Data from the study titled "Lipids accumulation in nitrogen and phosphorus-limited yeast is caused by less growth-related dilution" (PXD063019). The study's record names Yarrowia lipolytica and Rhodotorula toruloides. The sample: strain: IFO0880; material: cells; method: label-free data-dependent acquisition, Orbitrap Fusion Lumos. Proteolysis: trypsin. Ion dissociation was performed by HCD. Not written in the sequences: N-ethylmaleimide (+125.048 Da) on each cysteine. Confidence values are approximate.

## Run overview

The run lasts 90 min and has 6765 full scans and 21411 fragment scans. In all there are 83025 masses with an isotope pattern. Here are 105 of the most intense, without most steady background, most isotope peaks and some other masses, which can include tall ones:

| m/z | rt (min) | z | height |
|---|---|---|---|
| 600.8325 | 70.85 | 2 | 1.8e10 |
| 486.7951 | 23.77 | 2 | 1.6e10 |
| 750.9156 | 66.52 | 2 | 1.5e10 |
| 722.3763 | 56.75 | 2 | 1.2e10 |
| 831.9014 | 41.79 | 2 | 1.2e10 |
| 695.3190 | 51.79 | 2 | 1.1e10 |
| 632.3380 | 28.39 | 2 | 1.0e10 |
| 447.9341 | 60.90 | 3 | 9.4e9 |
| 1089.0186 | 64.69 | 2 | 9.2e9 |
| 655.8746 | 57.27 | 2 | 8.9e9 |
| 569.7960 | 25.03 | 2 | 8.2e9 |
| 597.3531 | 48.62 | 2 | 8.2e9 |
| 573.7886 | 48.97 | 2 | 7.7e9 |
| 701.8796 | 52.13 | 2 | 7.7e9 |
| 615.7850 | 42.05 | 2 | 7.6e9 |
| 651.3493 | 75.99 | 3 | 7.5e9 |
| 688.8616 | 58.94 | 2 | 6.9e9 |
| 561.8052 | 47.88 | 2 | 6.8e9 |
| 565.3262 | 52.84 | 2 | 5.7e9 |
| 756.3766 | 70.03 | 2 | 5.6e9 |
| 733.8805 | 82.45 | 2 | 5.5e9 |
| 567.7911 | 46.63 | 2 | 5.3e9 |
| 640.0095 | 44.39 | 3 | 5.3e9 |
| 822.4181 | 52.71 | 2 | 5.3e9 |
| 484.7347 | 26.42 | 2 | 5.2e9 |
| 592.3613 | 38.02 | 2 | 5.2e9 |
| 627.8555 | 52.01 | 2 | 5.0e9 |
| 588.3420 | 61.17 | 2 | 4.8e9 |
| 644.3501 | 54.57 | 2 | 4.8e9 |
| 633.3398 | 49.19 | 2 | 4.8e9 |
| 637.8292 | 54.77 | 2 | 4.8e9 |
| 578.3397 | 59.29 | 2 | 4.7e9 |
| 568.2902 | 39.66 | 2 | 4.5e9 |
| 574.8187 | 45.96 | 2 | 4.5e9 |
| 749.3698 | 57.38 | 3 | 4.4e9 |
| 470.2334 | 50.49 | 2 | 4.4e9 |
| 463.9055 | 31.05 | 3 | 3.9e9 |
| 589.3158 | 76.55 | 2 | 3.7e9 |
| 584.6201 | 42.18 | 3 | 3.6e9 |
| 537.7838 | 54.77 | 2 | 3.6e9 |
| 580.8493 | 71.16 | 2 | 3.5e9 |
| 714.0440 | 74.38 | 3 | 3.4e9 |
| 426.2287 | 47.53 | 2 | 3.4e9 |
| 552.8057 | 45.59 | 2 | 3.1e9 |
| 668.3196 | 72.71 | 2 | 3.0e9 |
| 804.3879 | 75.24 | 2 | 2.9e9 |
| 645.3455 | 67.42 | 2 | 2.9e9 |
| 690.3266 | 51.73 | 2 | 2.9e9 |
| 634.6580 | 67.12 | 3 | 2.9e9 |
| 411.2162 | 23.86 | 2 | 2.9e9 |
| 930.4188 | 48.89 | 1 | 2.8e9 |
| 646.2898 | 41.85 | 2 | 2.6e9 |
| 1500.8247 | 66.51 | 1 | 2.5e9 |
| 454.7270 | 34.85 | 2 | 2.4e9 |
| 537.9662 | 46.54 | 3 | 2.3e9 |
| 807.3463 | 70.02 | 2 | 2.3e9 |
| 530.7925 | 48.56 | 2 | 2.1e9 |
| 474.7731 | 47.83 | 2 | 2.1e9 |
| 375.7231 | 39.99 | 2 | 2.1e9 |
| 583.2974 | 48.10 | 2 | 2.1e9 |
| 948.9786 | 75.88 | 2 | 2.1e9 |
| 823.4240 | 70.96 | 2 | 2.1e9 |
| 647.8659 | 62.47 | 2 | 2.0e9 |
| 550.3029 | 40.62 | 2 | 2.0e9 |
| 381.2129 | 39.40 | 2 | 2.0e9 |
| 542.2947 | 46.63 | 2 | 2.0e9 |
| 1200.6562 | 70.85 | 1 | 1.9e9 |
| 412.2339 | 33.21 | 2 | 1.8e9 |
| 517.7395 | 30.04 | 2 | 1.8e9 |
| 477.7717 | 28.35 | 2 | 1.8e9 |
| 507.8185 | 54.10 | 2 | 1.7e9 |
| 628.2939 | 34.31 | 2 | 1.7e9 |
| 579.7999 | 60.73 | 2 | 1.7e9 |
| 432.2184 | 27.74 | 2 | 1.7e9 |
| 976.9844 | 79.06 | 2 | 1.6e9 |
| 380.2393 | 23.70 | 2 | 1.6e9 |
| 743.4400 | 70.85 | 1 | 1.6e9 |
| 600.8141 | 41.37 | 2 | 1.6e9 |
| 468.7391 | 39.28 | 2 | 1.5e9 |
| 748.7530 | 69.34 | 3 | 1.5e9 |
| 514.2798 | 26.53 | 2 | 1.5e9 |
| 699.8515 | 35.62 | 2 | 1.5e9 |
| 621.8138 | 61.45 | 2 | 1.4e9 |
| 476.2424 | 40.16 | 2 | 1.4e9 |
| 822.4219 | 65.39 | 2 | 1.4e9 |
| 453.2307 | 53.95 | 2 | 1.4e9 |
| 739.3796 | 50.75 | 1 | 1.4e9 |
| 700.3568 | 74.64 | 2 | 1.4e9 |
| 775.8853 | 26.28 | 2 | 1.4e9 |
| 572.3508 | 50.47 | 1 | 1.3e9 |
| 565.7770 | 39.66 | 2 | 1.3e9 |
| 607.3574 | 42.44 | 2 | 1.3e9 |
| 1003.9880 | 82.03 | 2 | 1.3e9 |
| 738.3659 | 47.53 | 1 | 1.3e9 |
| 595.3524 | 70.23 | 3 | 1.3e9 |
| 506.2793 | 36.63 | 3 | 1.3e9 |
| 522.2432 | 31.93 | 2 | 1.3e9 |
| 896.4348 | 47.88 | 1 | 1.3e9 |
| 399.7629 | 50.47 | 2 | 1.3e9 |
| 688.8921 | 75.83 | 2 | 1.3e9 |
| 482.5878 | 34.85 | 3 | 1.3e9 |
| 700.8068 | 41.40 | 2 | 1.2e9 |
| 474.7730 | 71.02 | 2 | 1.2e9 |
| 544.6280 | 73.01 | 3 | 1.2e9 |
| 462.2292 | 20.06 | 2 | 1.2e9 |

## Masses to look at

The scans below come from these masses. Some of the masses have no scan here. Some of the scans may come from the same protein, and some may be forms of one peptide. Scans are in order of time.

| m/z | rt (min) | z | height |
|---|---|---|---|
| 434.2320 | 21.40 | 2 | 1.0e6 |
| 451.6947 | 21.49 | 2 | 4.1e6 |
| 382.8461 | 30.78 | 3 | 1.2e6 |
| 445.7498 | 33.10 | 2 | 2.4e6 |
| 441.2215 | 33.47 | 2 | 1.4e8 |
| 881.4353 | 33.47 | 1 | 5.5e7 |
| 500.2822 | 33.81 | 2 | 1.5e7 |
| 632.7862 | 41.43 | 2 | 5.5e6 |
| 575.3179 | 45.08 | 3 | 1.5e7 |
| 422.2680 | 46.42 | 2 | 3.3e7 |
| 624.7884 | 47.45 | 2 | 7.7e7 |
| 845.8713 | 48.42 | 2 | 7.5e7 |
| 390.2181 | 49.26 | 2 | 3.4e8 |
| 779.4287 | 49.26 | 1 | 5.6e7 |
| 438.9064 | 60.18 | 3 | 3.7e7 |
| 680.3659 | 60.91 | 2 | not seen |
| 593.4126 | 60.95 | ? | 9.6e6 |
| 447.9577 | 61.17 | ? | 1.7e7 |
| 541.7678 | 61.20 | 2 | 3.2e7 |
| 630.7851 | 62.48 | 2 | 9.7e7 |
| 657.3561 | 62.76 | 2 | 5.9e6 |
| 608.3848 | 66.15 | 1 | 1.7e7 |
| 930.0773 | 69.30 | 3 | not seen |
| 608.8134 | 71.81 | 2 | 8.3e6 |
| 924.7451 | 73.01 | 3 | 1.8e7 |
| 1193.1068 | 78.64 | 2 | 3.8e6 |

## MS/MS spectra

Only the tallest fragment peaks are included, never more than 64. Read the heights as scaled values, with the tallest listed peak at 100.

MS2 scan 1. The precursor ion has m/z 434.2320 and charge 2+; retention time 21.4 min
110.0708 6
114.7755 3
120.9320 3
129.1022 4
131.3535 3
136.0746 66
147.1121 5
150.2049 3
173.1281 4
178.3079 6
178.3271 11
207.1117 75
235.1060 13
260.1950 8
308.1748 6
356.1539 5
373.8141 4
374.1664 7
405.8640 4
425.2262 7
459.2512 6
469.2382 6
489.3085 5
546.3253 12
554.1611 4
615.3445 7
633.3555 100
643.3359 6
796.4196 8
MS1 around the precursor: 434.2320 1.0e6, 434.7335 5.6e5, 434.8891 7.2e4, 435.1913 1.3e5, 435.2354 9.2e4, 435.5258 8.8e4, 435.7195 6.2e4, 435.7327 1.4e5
Leading candidate: AYSGTGALK
Estimated confidence: very likely, 95%
Lower-ranked matches: none
Protein: BY PROTMAP: gi|472580420|gb|EMS18224.1| inositol/phosphatidylinositol phosphatase [Rhodosporidium toruloides NP11] gi|647403672|emb|CDR49756.1| RHTO0S32e00188g1_1 [Rhodosporidium toruloides] (FGENESH: predicted gene_16.26, A0A0K3CND0)
Explained peaks: 129.10: y1-H2O; 136.07: Imm-Y; 147.11: y1; 207.11: a2; 235.11: b2; 260.20: y2; 308.17: y7-H2O^2; 425.23: precursor-H2O^2; 489.31: y5; 546.33: y6; 615.34: y7-H2O; 633.36: y7; 796.42: y8

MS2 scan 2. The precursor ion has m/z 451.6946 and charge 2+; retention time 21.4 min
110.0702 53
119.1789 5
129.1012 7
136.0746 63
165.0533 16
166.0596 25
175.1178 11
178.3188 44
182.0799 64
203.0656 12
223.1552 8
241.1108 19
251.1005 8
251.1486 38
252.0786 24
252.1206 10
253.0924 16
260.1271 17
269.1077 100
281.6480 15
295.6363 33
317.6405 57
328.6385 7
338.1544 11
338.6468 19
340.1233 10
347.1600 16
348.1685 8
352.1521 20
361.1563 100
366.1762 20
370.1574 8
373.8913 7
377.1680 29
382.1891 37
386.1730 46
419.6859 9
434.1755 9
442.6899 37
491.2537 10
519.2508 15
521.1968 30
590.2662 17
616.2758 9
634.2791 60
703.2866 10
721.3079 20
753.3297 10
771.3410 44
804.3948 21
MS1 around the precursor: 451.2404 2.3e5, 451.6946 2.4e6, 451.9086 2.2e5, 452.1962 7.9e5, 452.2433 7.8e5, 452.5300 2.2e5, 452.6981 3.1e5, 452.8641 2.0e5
Leading candidate: MHLHDSY
Estimated confidence: very likely, 95%
Lower-ranked matches: none
Protein: BY PROTMAP: gi|472580420|gb|EMS18224.1| inositol/phosphatidylinositol phosphatase [Rhodosporidium toruloides NP11] gi|647403672|emb|CDR49756.1| RHTO0S32e00188g1_1 [Rhodosporidium toruloides] (FGENESH: predicted gene_16.26, A0A0K3CND0)
Explained peaks: 110.07: Imm-H; 136.07: Imm-Y; 182.08: y1; 203.07: internal DS; 223.16: internal HL-CO; 241.11: a2; 251.10: y2-H2O; 251.15: internal HL; 253.09: internal HD; 260.13: b4^2; 269.11: b2; 317.64: b5^2; 340.12: internal HDS; 352.15: b6-H2O^2; 361.16: b6^2; 366.18: internal LHD; 377.17: y6-H2O^2; 382.19: b3; 386.17: y6^2; 442.69: precursor-H2O^2; 491.25: a4; 519.25: b4; 521.20: y4; 634.28: b5; 703.29: b6-H2O; 721.31: b6; 753.33: y6-H2O; 771.34: y6

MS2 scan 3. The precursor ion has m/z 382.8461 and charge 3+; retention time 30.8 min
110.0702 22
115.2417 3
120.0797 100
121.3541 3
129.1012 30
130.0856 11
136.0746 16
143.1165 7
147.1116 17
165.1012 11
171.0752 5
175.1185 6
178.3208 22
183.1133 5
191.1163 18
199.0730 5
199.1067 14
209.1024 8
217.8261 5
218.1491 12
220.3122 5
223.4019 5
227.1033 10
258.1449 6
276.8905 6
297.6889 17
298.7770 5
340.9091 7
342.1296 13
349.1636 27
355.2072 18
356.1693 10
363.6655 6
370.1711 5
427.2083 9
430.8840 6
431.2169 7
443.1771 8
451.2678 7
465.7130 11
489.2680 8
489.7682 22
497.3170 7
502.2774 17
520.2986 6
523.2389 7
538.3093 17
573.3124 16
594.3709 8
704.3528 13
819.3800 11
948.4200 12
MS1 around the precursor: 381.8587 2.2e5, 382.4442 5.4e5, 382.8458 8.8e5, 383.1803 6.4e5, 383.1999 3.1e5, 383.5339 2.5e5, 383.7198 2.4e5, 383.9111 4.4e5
Leading candidate: TPEDMAFHAK
Estimated confidence: near certain, 99%
Lower-ranked matches: none
Protein: BY PROTMAP: gi|472580892|gb|EMS18659.1| N-acetyltransferase [Rhodosporidium toruloides NP11] gi|647403462|emb|CDR49576.1| RHTO0S28e00804g1_1 [Rhodosporidium toruloides] (FGENESH: predicted gene_5.229, A0A0K3CD52)
Explained peaks: 110.07: Imm-H; 120.08: Imm-F; 129.10: y1-H2O; 130.09: y1-NH3; 147.11: y1; 199.11: b2; 209.10: internal HA; 218.15: y2; 227.10: internal PE; 342.13: internal PED; 349.16: y9^3; 355.21: y3; 356.17: internal AFH; 427.21: internal AFHA; 443.18: b4; 465.71: y8-H2O^2; 502.28: y4; 523.24: y9^2; 573.31: y5; 704.35: y6; 819.38: y7; 948.42: y8

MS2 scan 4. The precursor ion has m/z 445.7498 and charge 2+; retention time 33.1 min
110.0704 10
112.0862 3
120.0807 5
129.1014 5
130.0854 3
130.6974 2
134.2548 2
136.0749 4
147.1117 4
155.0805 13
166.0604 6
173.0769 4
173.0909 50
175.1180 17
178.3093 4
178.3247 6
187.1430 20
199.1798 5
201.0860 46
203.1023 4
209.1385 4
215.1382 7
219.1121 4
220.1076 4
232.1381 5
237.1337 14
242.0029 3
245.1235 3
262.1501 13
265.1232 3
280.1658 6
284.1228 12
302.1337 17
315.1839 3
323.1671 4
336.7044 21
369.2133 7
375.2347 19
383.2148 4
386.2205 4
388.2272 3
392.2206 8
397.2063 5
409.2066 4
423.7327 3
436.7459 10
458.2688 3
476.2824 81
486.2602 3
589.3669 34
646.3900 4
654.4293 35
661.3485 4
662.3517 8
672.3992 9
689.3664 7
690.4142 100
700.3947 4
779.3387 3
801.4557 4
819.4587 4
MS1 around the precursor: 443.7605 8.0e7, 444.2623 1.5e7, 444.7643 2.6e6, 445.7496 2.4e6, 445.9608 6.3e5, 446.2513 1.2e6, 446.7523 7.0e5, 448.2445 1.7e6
Leading candidate: AETLTISR
Estimated confidence: near certain, 99%
Lower-ranked matches: none
Protein: BY PROTMAP: gi|472580420|gb|EMS18224.1| inositol/phosphatidylinositol phosphatase [Rhodosporidium toruloides NP11] gi|647403672|emb|CDR49756.1| RHTO0S32e00188g1_1 [Rhodosporidium toruloides] (FGENESH: predicted gene_16.26, A0A0K3CND0)
Explained peaks: 112.09: Imm-R-NH3; 173.09: a2; 175.12: y1; 187.14: internal TL-CO; 201.09: b2; 215.14: internal TL; 245.12: y2-NH3; 262.15: y2; 284.12: b3-H2O; 302.13: b3; 336.70: y6-H2O^2; 375.23: y3; 397.21: b4-H2O; 436.75: precursor-H2O^2; 458.27: y4-H2O; 476.28: y4; 589.37: y5; 672.40: y6-H2O; 690.41: y6; 801.46: y7-H2O; 819.46: y7

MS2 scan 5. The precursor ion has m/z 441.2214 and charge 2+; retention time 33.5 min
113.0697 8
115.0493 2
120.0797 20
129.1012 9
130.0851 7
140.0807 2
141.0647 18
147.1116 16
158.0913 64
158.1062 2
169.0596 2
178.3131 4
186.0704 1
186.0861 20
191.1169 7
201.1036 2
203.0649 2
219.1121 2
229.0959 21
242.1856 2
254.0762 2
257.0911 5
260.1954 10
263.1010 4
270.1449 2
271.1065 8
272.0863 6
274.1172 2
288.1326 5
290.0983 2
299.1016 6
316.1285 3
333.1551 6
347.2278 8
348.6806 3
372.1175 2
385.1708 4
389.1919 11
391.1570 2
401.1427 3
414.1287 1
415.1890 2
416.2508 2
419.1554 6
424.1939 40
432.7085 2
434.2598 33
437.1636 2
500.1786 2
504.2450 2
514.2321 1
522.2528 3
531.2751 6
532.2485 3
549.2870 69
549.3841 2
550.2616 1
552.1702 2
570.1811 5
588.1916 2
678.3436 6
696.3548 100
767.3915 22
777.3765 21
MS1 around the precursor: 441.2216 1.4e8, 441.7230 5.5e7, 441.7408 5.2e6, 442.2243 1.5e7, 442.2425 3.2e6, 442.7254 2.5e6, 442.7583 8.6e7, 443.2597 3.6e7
Leading candidate: NAFDSSLK
Estimated confidence: near certain, 99%
Lower-ranked matches: none
Protein: Phosphoribosylformylglycinamidine synthase (FGENESH: predicted gene_6.483, A0A0K3CGM3)
Explained peaks: 120.08: Imm-F; 129.10: y1-H2O; 130.09: y1-NH3; 147.11: y1; 158.09: a2; 169.06: b2-NH3; 186.09: b2; 191.12: internal AF-CO; 203.06: internal DS; 219.11: internal AF; 242.19: y2-H2O; 260.20: y2; 263.10: internal FD; 272.09: internal DSS-H2O; 290.10: internal DSS; 316.13: b3-NH3; 333.16: b3; 347.23: y3; 348.68: y6^2; 416.25: y4-H2O; 432.71: precursor-NH3^2; 434.26: y4; 437.16: internal FDSS; 531.28: y5-H2O; 549.29: y5; 678.34: y6-H2O; 696.35: y6; 767.39: y7

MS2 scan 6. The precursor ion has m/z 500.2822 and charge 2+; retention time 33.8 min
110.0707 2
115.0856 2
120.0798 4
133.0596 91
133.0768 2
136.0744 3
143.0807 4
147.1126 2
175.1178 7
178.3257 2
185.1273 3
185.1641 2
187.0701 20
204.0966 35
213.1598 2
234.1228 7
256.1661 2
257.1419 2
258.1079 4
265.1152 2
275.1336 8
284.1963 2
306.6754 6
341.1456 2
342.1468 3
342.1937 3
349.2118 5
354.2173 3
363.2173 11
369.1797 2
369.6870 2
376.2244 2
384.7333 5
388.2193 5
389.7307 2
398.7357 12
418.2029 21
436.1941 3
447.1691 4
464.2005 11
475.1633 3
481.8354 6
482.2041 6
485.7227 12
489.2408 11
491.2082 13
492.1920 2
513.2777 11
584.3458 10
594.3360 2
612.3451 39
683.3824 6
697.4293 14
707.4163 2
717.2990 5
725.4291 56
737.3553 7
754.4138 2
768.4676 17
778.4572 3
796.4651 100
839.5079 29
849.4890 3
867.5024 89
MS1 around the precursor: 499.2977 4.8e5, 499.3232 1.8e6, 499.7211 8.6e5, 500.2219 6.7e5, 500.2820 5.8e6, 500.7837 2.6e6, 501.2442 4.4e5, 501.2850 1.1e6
Leading candidate: ERVQVLAAN
Estimated confidence: near certain, 99%
Lower-ranked matches: none
Protein: Phosphoribosylformylglycinamidine synthase (FGENESH: predicted gene_6.483, A0A0K3CGM3)
Explained peaks: 115.09: internal AA-CO; 133.06: y1; 143.08: internal AA; 185.13: internal LA; 185.16: internal VL-CO; 187.07: y2-NH3; 204.10: y2; 213.16: internal VL; 256.17: internal LAA; 257.14: b4^2; 258.11: y3-NH3; 275.13: y3; 284.20: internal VLA; 306.68: b5^2; 363.22: b6^2; 388.22: y4; 389.73: b7-H2O^2; 398.74: b7^2; 513.28: b4; 584.35: a5; 594.34: b5-H2O; 612.35: b5; 697.43: a6; 707.42: b6-H2O; 725.43: b6; 768.47: a7; 778.46: b7-H2O; 796.47: b7; 839.51: a8; 849.49: b8-H2O; 867.50: b8

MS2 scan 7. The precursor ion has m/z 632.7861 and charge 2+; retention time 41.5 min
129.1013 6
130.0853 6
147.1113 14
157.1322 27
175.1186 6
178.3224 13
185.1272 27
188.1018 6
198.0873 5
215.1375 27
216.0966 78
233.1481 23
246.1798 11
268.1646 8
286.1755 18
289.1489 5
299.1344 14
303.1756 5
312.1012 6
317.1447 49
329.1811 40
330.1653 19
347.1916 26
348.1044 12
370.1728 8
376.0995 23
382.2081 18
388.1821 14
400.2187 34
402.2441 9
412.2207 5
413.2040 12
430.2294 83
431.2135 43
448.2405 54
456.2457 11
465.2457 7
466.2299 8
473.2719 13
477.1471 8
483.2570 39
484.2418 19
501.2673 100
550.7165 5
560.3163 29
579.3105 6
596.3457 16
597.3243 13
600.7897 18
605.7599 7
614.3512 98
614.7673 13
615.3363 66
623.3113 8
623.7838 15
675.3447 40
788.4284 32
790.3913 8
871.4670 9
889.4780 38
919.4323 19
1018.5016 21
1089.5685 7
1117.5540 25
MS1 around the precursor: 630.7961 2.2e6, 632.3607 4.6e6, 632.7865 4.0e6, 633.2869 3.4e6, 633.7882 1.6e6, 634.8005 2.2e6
Leading candidate: M(ox)CTLDGTVQR
Estimated confidence: near certain, 99%
Lower-ranked matches: none
Protein: Phosphoribosylformylglycinamidine synthase (FGENESH: predicted gene_6.483, A0A0K3CGM3)
Explained peaks: 175.12: y1; 303.18: y2; 312.10: b2-CH4SO; 348.10: a2; 376.10: b2; 402.24: y3; 477.15: b3; 560.32: y5; 600.79: precursor-CH4SO^2; 623.78: precursor-H2O^2; 675.34: y6; 788.43: y7; 871.47: y8-H2O; 889.48: y8

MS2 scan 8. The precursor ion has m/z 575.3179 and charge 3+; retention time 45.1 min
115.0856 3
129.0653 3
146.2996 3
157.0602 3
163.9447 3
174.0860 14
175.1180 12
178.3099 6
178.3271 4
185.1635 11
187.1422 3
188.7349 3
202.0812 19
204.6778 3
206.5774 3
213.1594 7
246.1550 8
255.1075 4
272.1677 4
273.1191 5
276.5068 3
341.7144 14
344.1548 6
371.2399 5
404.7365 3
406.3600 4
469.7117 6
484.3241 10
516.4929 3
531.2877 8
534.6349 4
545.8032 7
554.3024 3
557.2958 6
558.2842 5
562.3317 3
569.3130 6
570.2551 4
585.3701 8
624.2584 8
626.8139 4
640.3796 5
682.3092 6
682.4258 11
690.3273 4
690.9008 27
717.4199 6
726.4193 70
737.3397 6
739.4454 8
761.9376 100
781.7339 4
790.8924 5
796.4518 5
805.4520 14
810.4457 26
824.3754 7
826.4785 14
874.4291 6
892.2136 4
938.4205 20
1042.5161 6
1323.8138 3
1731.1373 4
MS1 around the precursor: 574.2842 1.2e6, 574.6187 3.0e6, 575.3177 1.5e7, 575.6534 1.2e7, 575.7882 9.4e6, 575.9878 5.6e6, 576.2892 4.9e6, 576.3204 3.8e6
Leading candidate: NSAATRPSISGPTLVPR
Estimated confidence: near certain, 99%
Lower-ranked matches: none
Protein: histidine kinase (FGENESH: predicted gene_3.209, A0A0K3CB90)
Explained peaks: 174.09: a2; 175.12: y1; 202.08: b2; 255.11: b3-H2O; 272.17: y2; 273.12: b3; 341.71: y6^2; 344.15: b4; 371.24: y3; 404.74: y8-H2O^2; 484.32: y4; 562.33: y11^2; 569.31: precursor-H2O^3; 585.37: y5; 640.38: y12^2; 682.43: y6; 690.90: y13^2; 717.42: y14-H2O^2; 726.42: y14^2; 739.45: y7; 761.94: y15^2; 796.45: y16-H2O^2; 805.45: y16^2; 826.48: y8; 1042.52: b11
Further peaks fit a co-eluting peptide: LVNSLM(ox)MNGR, charge 2, m/z 575.79; its peaks: 213.16: b2; 624.26: y5; 737.34: y6; 824.38: y7; 938.42: y8

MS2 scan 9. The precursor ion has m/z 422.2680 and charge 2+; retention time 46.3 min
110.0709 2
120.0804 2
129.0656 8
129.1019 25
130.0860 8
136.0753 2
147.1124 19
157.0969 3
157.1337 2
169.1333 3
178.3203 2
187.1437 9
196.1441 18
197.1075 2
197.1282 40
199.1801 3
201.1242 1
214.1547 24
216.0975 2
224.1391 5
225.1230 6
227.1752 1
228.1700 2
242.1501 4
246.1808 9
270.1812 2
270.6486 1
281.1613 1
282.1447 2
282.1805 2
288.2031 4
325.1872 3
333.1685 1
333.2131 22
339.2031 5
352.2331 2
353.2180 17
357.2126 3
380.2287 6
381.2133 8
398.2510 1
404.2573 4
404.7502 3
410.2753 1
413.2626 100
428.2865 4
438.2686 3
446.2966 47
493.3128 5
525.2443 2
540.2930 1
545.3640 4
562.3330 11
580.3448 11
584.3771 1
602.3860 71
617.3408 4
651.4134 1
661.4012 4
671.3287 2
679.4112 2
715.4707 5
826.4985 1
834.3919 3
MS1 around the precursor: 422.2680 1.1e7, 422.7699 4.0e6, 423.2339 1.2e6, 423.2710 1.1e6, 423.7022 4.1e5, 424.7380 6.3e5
Leading candidate: QIGVLSVK
Estimated confidence: near certain, 99%
Lower-ranked matches: none
Protein: BY PROTMAP: gi|472580420|gb|EMS18224.1| inositol/phosphatidylinositol phosphatase [Rhodosporidium toruloides NP11] gi|647403672|emb|CDR49756.1| RHTO0S32e00188g1_1 [Rhodosporidium toruloides] (FGENESH: predicted gene_16.26, A0A0K3CND0)
Explained peaks: 129.10: y1-H2O; 130.09: y1-NH3; 147.11: y1; 157.10: internal GV; 201.12: internal LS; 214.15: a2; 224.14: b2-H2O; 225.12: b2-NH3; 228.17: y2-H2O; 242.15: b2; 246.18: y2; 270.18: internal IGV; 281.16: b3-H2O; 282.14: b3-NH3; 333.21: y3; 357.21: internal GVLS; 380.23: b4-H2O; 381.21: b4-NH3; 413.26: precursor-H2O^2; 428.29: y4-H2O; 446.30: y4; 493.31: b5-H2O; 545.36: y5; 580.34: b6-H2O; 584.38: y6-H2O; 602.39: y6; 679.41: b7-H2O; 715.47: y7

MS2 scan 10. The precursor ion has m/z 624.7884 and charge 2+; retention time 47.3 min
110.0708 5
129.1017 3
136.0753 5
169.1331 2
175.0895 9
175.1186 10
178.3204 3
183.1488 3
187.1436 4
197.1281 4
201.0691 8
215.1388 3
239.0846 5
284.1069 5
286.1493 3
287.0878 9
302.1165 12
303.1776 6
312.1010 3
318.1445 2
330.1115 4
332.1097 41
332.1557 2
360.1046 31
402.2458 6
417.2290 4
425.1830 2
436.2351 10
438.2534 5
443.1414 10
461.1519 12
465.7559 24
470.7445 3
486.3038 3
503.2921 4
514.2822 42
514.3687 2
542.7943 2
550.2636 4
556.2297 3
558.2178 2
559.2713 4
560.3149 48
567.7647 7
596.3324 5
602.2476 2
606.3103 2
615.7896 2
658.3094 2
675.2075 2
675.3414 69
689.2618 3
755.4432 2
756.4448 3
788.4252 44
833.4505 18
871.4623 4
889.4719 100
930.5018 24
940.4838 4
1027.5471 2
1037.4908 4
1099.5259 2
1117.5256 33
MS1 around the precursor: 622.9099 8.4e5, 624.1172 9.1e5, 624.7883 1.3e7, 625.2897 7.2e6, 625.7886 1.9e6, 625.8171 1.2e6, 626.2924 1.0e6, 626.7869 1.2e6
Relative to scan 7, the neutral mass is about 16.00 Da lighter. The peaks in common include that scan's y1, y2, y3, y5, y6, y7 and y8. Moved by the same mass: scan 7's b2 to 360.10, b3 to 461.15.
Leading candidate: MCTLDGTVQR
Estimated confidence: near certain, 99%
Lower-ranked matches: none
Protein: Phosphoribosylformylglycinamidine synthase (FGENESH: predicted gene_6.483, A0A0K3CGM3)
Explained peaks: 175.12: y1; 187.14: internal TL-CO; 197.13: internal TL-H2O; 215.14: internal TL; 286.15: y2-NH3; 302.12: internal CT-CO; 303.18: y2; 312.10: internal CT-H2O; 330.11: internal CT; 332.11: a2; 360.10: b2; 402.25: y3; 436.24: y8-H2O^2; 443.14: b3-H2O; 461.15: b3; 503.29: y4; 550.26: y9-H2O^2; 556.23: b4-H2O; 559.27: y9^2; 560.31: y5; 615.79: precursor-H2O^2; 658.31: y6-NH3; 675.34: y6; 689.26: b5; 788.43: y7; 871.46: y8-H2O; 889.47: y8; 1099.53: y9-H2O; 1117.53: y9

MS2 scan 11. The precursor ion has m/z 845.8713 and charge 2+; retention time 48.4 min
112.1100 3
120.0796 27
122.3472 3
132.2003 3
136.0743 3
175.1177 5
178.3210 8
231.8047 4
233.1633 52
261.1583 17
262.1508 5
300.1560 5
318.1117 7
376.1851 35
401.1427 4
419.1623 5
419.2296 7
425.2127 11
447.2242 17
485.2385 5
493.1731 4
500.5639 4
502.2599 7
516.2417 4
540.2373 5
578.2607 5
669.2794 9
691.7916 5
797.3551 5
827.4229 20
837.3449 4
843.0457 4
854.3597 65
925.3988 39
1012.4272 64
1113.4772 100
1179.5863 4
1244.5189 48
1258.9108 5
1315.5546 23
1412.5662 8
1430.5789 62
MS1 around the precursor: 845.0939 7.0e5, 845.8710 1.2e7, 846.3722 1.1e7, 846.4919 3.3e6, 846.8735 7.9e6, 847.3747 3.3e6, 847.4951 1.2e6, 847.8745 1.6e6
Leading candidate: FIDAMTSAGQEDYSR
Estimated confidence: near certain, 99%
Lower-ranked matches: none
Protein: BY PROTMAP: gi|472580420|gb|EMS18224.1| inositol/phosphatidylinositol phosphatase [Rhodosporidium toruloides NP11] gi|647403672|emb|CDR49756.1| RHTO0S32e00188g1_1 [Rhodosporidium toruloides] (FGENESH: predicted gene_16.26, A0A0K3CND0)
Explained peaks: 120.08: Imm-F; 136.07: Imm-Y; 175.12: y1; 233.16: a2; 261.16: b2; 262.15: y2; 300.16: internal IDA; 318.11: internal DAM; 376.19: b3; 419.23: a4; 425.21: y3; 447.22: b4; 540.24: y4; 578.26: b5; 669.28: y5; 837.34: precursor-NH3^2; 854.36: y7; 925.40: y8; 1012.43: y9; 1113.48: y10; 1244.52: y11; 1315.55: y12; 1412.57: b13-NH3; 1430.58: y13

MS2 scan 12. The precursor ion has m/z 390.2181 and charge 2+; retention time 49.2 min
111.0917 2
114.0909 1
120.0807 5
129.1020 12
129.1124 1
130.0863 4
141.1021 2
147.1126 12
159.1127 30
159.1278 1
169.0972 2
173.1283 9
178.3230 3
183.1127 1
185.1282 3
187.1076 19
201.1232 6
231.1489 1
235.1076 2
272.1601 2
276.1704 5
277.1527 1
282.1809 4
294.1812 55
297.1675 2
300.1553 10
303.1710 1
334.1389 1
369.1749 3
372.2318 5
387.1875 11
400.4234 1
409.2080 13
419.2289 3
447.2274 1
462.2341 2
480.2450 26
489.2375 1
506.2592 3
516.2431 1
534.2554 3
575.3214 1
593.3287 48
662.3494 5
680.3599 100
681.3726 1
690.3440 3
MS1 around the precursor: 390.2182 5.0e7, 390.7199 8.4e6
Leading candidate: VSLADFK
Estimated confidence: near certain, 98%
Lower-ranked matches: none
Protein: Phosphoribosylformylglycinamidine synthase (FGENESH: predicted gene_6.483, A0A0K3CGM3)
Explained peaks: 120.08: Imm-F; 129.10: y1-H2O; 130.09: y1-NH3; 147.11: y1; 159.11: a2; 169.10: b2-H2O; 173.13: internal SL-CO; 183.11: internal SL-H2O; 185.13: internal LA; 187.11: b2; 201.12: internal SL; 272.16: internal SLA; 276.17: y2-H2O; 277.15: y2-NH3; 282.18: b3-H2O; 294.18: y2; 297.17: y5^2; 300.16: internal LAD; 334.14: internal ADF; 387.19: internal SLAD; 409.21: y3; 462.23: y4-H2O; 480.25: y4; 575.32: y5-H2O; 593.33: y5; 662.35: y6-H2O; 680.36: y6

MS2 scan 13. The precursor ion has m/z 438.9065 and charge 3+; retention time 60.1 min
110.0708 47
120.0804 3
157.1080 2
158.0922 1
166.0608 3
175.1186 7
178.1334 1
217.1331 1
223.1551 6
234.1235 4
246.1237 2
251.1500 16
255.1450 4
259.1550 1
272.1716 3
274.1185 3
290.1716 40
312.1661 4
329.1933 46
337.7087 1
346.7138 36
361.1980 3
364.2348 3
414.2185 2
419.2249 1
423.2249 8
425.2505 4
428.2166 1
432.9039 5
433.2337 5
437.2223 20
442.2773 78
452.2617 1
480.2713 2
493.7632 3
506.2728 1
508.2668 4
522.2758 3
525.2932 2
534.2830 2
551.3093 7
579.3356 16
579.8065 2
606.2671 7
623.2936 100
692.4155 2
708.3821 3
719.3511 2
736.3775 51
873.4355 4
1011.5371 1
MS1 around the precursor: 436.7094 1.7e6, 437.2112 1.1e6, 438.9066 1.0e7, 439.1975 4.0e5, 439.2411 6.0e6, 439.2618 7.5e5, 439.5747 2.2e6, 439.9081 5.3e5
Leading candidate: RFGFDLHLGPR
Estimated confidence: near certain, 99%
Lower-ranked matches: none
Protein: Putative TfdA family taurine dioxygenase (FGENESH: predicted gene_16.78, A0A0K3CV70)
Explained peaks: 110.07: Imm-H; 120.08: Imm-F; 157.11: y1-H2O; 158.09: y1-NH3; 175.12: y1; 223.16: internal LH-CO; 246.12: b4-NH3^2; 251.15: internal LH; 255.15: y2-NH3; 272.17: y2; 290.17: y5^2; 312.17: y3-NH3; 329.19: y3; 346.71: y6^2; 361.20: b3; 364.23: internal LHL; 425.25: y4-NH3; 428.22: b7-H2O^2; 432.90: precursor-H2O^3; 433.23: precursor-NH3^3; 437.22: b7^2; 442.28: y4; 480.27: a4; 493.76: b8^2; 506.27: y9^2; 508.27: b4; 522.28: b9^2; 579.34: y5; 579.81: y10^2; 606.27: b5-NH3; 623.29: b5; 692.42: y6; 708.38: a6; 719.35: b6-NH3; 736.38: b6; 873.44: b7; 1011.54: y9

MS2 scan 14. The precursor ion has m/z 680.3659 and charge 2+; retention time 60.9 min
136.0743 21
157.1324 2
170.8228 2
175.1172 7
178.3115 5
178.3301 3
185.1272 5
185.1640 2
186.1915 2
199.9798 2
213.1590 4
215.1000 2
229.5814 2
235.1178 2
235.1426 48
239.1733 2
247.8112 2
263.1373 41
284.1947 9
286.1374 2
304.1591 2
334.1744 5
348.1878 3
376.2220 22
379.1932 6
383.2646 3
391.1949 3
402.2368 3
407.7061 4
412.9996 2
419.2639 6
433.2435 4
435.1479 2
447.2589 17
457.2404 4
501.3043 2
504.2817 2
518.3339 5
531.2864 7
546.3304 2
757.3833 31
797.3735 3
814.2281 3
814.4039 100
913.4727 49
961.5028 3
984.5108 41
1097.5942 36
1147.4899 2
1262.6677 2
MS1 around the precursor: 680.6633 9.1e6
Leading candidate: YVLAVGPENLER
Estimated confidence: near certain, 99%
Lower-ranked matches: none
Protein: Phosphoribosylformylglycinamidine synthase (FGENESH: predicted gene_6.483, A0A0K3CGM3)
Explained peaks: 136.07: Imm-Y; 157.13: internal LA-CO; 175.12: y1; 185.13: internal LA; 185.16: internal VL-CO; 213.16: internal VL; 235.14: a2; 263.14: b2; 284.19: internal VLA; 304.16: y2; 376.22: b3; 379.19: y6^2; 383.26: internal VLAV; 407.71: y7^2; 419.26: a4; 447.26: b4; 457.24: y8^2; 518.33: a5; 531.29: y4; 546.33: b5; 757.38: y6; 797.37: y7-NH3; 814.40: y7; 913.47: y8; 984.51: y9; 1097.59: y10

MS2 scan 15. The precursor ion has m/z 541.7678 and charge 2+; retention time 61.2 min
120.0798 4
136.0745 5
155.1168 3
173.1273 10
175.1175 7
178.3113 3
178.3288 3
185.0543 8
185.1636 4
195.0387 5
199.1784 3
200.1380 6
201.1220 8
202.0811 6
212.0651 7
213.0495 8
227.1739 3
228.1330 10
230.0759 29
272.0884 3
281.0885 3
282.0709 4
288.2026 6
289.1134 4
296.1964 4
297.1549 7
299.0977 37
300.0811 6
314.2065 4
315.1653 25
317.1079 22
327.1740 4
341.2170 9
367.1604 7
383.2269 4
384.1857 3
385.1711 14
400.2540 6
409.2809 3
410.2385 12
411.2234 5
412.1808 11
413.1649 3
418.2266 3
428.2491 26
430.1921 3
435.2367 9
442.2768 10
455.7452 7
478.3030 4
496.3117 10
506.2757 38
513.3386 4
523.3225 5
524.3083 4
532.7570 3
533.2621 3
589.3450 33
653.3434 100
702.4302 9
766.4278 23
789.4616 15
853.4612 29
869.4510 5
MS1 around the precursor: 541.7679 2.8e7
Leading candidate: DNSLFAM(ox)IR
Estimated confidence: near certain, 99%
Lower-ranked matches: none
Protein: Phosphoribosylformylglycinamidine synthase (FGENESH: predicted gene_6.483, A0A0K3CGM3)
Explained peaks: 120.08: Imm-F; 173.13: internal SL-CO; 175.12: y1; 201.12: internal SL; 202.08: a2; 212.07: b2-H2O; 213.05: b2-NH3; 230.08: b2; 288.20: y2; 289.11: a3; 297.15: internal NSL-H2O; 299.10: b3-H2O; 300.08: b3-NH3; 315.17: internal NSL; 317.11: b3; 327.17: y5^2; 412.18: b4-H2O; 413.16: b4-NH3; 418.23: y7-H2O^2; 430.19: b4; 435.24: y3; 442.28: y4-CH4SO; 506.28: y4; 532.76: precursor-H2O^2; 533.26: precursor-NH3^2; 589.35: y5-CH4SO; 653.34: y5; 702.43: y6-CH4SO; 766.43: y6; 789.46: y7-CH4SO; 853.46: y7

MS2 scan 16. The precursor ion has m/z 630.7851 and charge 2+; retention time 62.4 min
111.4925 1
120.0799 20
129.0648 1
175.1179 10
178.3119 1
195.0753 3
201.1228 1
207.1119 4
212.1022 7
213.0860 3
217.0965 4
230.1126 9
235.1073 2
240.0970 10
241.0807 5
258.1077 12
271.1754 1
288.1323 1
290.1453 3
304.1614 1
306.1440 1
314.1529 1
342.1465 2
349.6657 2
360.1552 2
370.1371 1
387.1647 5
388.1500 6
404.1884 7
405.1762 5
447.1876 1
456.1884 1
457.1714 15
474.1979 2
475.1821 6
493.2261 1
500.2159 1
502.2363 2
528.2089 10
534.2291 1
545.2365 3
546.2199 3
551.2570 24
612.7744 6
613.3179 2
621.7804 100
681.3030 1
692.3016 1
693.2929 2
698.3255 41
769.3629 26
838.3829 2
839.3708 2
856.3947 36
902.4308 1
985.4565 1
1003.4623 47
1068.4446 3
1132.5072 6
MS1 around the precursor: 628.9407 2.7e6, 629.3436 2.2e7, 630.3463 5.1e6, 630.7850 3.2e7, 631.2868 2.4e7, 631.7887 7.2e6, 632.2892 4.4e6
Leading candidate: QEFSAFFNDR
Estimated confidence: near certain, 99%
Lower-ranked matches: none
Protein: Phosphoribosylformylglycinamidine synthase (FGENESH: predicted gene_6.483, A0A0K3CGM3)
Explained peaks: 120.08: Imm-F; 175.12: y1; 207.11: internal FS-CO; 217.10: internal FS-H2O; 230.11: a2; 235.11: internal FS; 240.10: b2-H2O; 241.08: b2-NH3; 258.11: b2; 288.13: internal FSA-H2O; 290.15: y2; 306.14: internal FSA; 349.67: y5^2; 387.16: b3-H2O; 388.15: b3-NH3; 404.19: y3; 405.18: b3; 474.20: b4-H2O; 475.18: b4-NH3; 493.23: y8-H2O^2; 502.24: y8^2; 534.23: y4-NH3; 545.24: b5-H2O; 546.22: b5-NH3; 551.26: y4; 621.78: precursor-H2O^2; 681.30: y5-NH3; 692.30: b6-H2O; 693.29: b6-NH3; 698.33: y5; 769.36: y6; 838.38: y7-H2O; 839.37: b7-H2O; 856.39: y7; 985.46: y8-H2O; 1003.46: y8; 1068.44: b9-H2O; 1132.51: y9

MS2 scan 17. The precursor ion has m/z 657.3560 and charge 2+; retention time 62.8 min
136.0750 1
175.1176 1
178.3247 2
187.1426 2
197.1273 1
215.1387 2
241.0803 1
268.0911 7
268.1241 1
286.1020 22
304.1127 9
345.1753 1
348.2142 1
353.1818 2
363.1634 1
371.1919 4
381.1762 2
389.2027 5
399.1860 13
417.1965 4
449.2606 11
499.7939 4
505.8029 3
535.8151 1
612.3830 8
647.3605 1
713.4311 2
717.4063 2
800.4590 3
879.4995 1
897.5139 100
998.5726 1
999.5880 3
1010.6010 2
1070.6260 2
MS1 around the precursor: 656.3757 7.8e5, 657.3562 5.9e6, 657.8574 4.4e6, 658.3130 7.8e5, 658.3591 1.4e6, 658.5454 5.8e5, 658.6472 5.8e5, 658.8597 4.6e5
Leading candidate: no peptide assigned

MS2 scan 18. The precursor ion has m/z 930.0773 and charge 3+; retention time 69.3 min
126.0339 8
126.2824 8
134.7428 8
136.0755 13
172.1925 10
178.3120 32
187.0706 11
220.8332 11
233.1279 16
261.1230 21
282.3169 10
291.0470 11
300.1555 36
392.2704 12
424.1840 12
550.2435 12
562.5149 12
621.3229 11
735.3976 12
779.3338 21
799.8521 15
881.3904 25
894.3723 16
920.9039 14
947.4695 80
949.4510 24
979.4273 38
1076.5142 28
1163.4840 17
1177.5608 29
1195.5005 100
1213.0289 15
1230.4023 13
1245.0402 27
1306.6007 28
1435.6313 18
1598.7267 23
Leading candidate: GELVGCFGLTEPDHGSDPAGM(ox)TTEAR
Estimated confidence: very likely, 90%
Lower-ranked matches: none
Protein: RHTO0S06e01838g1_1 (RHTO0S_06e01838g, A0A061AW73)
Explained peaks: 187.07: b2; 300.16: b3; 779.33: y15^2; 894.37: y17^2; 949.45: y9; 979.43: y19^2; 1195.50: y22^2; 1245.04: y23^2

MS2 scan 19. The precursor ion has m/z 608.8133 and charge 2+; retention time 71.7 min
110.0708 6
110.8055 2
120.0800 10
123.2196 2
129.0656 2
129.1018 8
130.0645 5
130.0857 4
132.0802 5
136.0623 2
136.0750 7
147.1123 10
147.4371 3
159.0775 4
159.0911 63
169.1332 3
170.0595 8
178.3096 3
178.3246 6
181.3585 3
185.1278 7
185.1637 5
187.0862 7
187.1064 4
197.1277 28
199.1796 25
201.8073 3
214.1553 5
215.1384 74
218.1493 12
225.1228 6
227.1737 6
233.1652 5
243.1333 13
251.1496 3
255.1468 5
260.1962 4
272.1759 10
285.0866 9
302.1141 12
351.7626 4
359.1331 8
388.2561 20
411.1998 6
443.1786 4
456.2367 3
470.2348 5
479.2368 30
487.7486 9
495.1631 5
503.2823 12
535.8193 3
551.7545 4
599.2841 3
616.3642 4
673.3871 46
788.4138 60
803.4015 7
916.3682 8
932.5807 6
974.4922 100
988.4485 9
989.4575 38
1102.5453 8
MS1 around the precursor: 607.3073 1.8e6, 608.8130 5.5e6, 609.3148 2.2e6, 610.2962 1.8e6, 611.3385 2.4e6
Leading candidate: EIWDGLDGIAK
Estimated confidence: near certain, 99%
Lower-ranked matches: none
Protein: histidine kinase (FGENESH: predicted gene_3.209, A0A0K3CB90)
Explained peaks: 129.10: y1-H2O; 130.09: y1-NH3; 147.11: y1; 159.09: Imm-W; 185.13: internal IA; 215.14: a2; 218.15: y2; 225.12: b2-H2O; 243.13: b2; 302.11: internal WD; 359.13: internal WDG; 388.26: y4; 411.20: b3-H2O; 479.24: y9-NH3^2; 487.75: y9^2; 503.28: y5; 616.36: y6; 673.39: y7; 788.41: y8; 974.49: y9

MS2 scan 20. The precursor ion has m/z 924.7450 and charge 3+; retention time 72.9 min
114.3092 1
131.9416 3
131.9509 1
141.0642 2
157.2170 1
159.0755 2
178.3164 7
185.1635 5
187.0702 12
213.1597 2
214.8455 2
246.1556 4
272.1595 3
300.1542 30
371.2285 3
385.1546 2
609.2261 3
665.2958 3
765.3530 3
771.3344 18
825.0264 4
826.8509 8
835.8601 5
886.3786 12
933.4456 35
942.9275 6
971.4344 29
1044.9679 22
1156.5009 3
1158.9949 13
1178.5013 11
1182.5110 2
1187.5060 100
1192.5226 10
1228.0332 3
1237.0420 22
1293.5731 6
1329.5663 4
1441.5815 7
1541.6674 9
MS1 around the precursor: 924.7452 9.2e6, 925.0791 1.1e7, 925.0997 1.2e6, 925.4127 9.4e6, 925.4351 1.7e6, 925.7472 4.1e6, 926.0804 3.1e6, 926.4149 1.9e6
Relative to scan 18, this peptide measures about 16.00 Da lighter. Recurring here: that scan's b2 and b3. Shifted by that mass, divided by the ion's charge: that scan's y9 to 933.45, y15^2 to 771.33, y17^2 to 886.38, y19^2 to 971.43, y22^2 to 1187.51.
Leading candidate: GELVGCFGLTEPDHGSDPAGMTTEAR
Estimated confidence: near certain, 99%
Lower-ranked matches: none
Protein: RHTO0S06e01838g1_1 (RHTO0S_06e01838g, A0A061AW73)
Explained peaks: 159.08: a2; 185.16: internal LV-CO; 187.07: b2; 213.16: internal LV; 246.16: y2; 272.16: a3; 300.15: b3; 385.15: internal VGC; 609.23: internal PDHGSD; 665.30: y13^2; 765.35: y7; 771.33: y15^2; 825.03: y23^3; 826.85: y16-H2O^2; 835.86: y16^2; 886.38: y17^2; 933.45: y9; 942.93: y18^2; 971.43: y19^2; 1044.97: y20^2; 1158.99: y21^2; 1178.50: y22-H2O^2; 1187.51: y22^2; 1192.52: y12; 1228.03: y23-H2O^2; 1237.04: y23^2; 1293.57: y24^2; 1541.67: y15

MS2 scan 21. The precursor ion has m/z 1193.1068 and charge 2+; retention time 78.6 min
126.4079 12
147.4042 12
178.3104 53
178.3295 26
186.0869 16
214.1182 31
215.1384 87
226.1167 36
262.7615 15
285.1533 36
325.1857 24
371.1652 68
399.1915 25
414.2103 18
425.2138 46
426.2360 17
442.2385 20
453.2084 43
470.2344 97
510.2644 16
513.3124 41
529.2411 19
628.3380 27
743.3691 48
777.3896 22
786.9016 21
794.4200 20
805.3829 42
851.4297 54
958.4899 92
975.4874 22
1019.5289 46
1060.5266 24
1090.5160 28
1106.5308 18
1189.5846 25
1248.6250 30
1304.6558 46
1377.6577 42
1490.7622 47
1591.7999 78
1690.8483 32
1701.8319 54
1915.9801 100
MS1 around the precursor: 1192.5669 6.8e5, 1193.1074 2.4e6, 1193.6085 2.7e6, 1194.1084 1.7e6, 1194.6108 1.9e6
Leading candidate: VNANAPQVTSVDAVYIHYVEPV
Estimated confidence: near certain, 99%
Lower-ranked matches: none
Protein: Phosphoribosylformylglycinamidine synthase (FGENESH: predicted gene_6.483, A0A0K3CGM3)
Explained peaks: 186.09: internal NA; 214.12: b2; 215.14: y2; 226.12: internal PQ; 285.15: b3; 325.19: internal PQV; 371.17: internal NANA; 399.19: b4; 414.21: internal YIH; 426.24: internal PQVT; 442.24: a5; 453.21: b5-NH3; 470.23: b5; 529.24: internal HYVE; 743.37: y6; 777.39: b8-NH3; 794.42: b8; 958.49: y17^2; 1019.53: y8; 1304.66: y11; 1490.76: y13; 1591.80: y14; 1690.85: y15; 1915.98: y17

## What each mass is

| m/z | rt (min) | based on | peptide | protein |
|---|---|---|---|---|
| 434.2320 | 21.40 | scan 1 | AYSGTGALK | BY PROTMAP: gi|472580420|gb|EMS18224.1| inositol/phosphatidylinositol phosphatase [Rhodosporidium toruloides NP11] gi|647403672|emb|CDR49756.1| RHTO0S32e00188g1_1 [Rhodosporidium toruloides] (A0A0K3CND0) |
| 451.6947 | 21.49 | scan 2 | MHLHDSY | BY PROTMAP: gi|472580420|gb|EMS18224.1| inositol/phosphatidylinositol phosphatase [Rhodosporidium toruloides NP11] gi|647403672|emb|CDR49756.1| RHTO0S32e00188g1_1 [Rhodosporidium toruloides] (A0A0K3CND0) |
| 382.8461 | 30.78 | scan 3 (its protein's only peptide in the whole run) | TPEDMAFHAK | BY PROTMAP: gi|472580892|gb|EMS18659.1| N-acetyltransferase [Rhodosporidium toruloides NP11] gi|647403462|emb|CDR49576.1| RHTO0S28e00804g1_1 [Rhodosporidium toruloides] (A0A0K3CD52) (rests on one peptide) |
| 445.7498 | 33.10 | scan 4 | AETLTISR | BY PROTMAP: gi|472580420|gb|EMS18224.1| inositol/phosphatidylinositol phosphatase [Rhodosporidium toruloides NP11] gi|647403672|emb|CDR49756.1| RHTO0S32e00188g1_1 [Rhodosporidium toruloides] (A0A0K3CND0) |
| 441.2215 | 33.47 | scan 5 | NAFDSSLK | Phosphoribosylformylglycinamidine synthase (A0A0K3CGM3) |
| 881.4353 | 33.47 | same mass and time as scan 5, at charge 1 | NAFDSSLK | Phosphoribosylformylglycinamidine synthase (A0A0K3CGM3) |
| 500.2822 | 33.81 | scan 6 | ERVQVLAAN | Phosphoribosylformylglycinamidine synthase (A0A0K3CGM3) |
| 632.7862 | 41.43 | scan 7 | M(ox)CTLDGTVQR | Phosphoribosylformylglycinamidine synthase (A0A0K3CGM3) |
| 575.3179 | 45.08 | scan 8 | NSAATRPSISGPTLVPR | histidine kinase (A0A0K3CB90) |
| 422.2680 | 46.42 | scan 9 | QIGVLSVK | BY PROTMAP: gi|472580420|gb|EMS18224.1| inositol/phosphatidylinositol phosphatase [Rhodosporidium toruloides NP11] gi|647403672|emb|CDR49756.1| RHTO0S32e00188g1_1 [Rhodosporidium toruloides] (A0A0K3CND0) |
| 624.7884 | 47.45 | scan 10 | MCTLDGTVQR | Phosphoribosylformylglycinamidine synthase (A0A0K3CGM3) |
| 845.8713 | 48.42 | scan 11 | FIDAMTSAGQEDYSR | BY PROTMAP: gi|472580420|gb|EMS18224.1| inositol/phosphatidylinositol phosphatase [Rhodosporidium toruloides NP11] gi|647403672|emb|CDR49756.1| RHTO0S32e00188g1_1 [Rhodosporidium toruloides] (A0A0K3CND0) |
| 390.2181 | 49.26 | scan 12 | VSLADFK | Phosphoribosylformylglycinamidine synthase (A0A0K3CGM3) |
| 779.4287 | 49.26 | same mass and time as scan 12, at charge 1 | VSLADFK | Phosphoribosylformylglycinamidine synthase (A0A0K3CGM3) |
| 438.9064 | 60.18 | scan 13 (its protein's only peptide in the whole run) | RFGFDLHLGPR | Putative TfdA family taurine dioxygenase (A0A0K3CV70) (rests on one peptide) |
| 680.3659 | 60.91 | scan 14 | YVLAVGPENLER | Phosphoribosylformylglycinamidine synthase (A0A0K3CGM3) |
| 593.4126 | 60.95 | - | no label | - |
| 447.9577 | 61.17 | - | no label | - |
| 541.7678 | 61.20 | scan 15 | DNSLFAM(ox)IR | Phosphoribosylformylglycinamidine synthase (A0A0K3CGM3) |
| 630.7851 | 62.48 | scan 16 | QEFSAFFNDR | Phosphoribosylformylglycinamidine synthase (A0A0K3CGM3) |
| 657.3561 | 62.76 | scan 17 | no label | - |
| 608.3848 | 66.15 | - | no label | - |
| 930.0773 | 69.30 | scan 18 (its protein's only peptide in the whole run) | GELVGCFGLTEPDHGSDPAGM(ox)TTEAR | RHTO0S06e01838g1_1 (A0A061AW73) (rests on one peptide) |
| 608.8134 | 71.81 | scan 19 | EIWDGLDGIAK | histidine kinase (A0A0K3CB90) |
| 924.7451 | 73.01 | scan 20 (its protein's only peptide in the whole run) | GELVGCFGLTEPDHGSDPAGMTTEAR | RHTO0S06e01838g1_1 (A0A061AW73) (rests on one peptide) |
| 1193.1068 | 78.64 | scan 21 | VNANAPQVTSVDAVYIHYVEPV | Phosphoribosylformylglycinamidine synthase (A0A0K3CGM3) |

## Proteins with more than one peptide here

- Scans 1, 2, 4, 9 and 11: 5 peptides of BY PROTMAP: gi|472580420|gb|EMS18224.1| inositol/phosphatidylinositol phosphatase [Rhodosporidium toruloides NP11] gi|647403672|emb|CDR49756.1| RHTO0S32e00188g1_1 [Rhodosporidium toruloides] (FGENESH: predicted gene_16.26, A0A0K3CND0). These scans cover residues 1-7, 25-32, 169-183, 432-439 and 466-474 of its 658 residues.
- Scans 5, 6, 7, 10, 12, 14, 15, 16 and 21: 8 peptides of Phosphoribosylformylglycinamidine synthase (FGENESH: predicted gene_6.483, A0A0K3CGM3). These scans cover residues 22-43, 116-125, 263-271, 589-600, 662-669, 1148-1154, 1186-1195 and 1333-1341 of its 1370 residues.
- Scans 8 and 19: 2 peptides of histidine kinase (FGENESH: predicted gene_3.209, A0A0K3CB90). These scans cover residues 226-242 and 637-647 of its 2057 residues.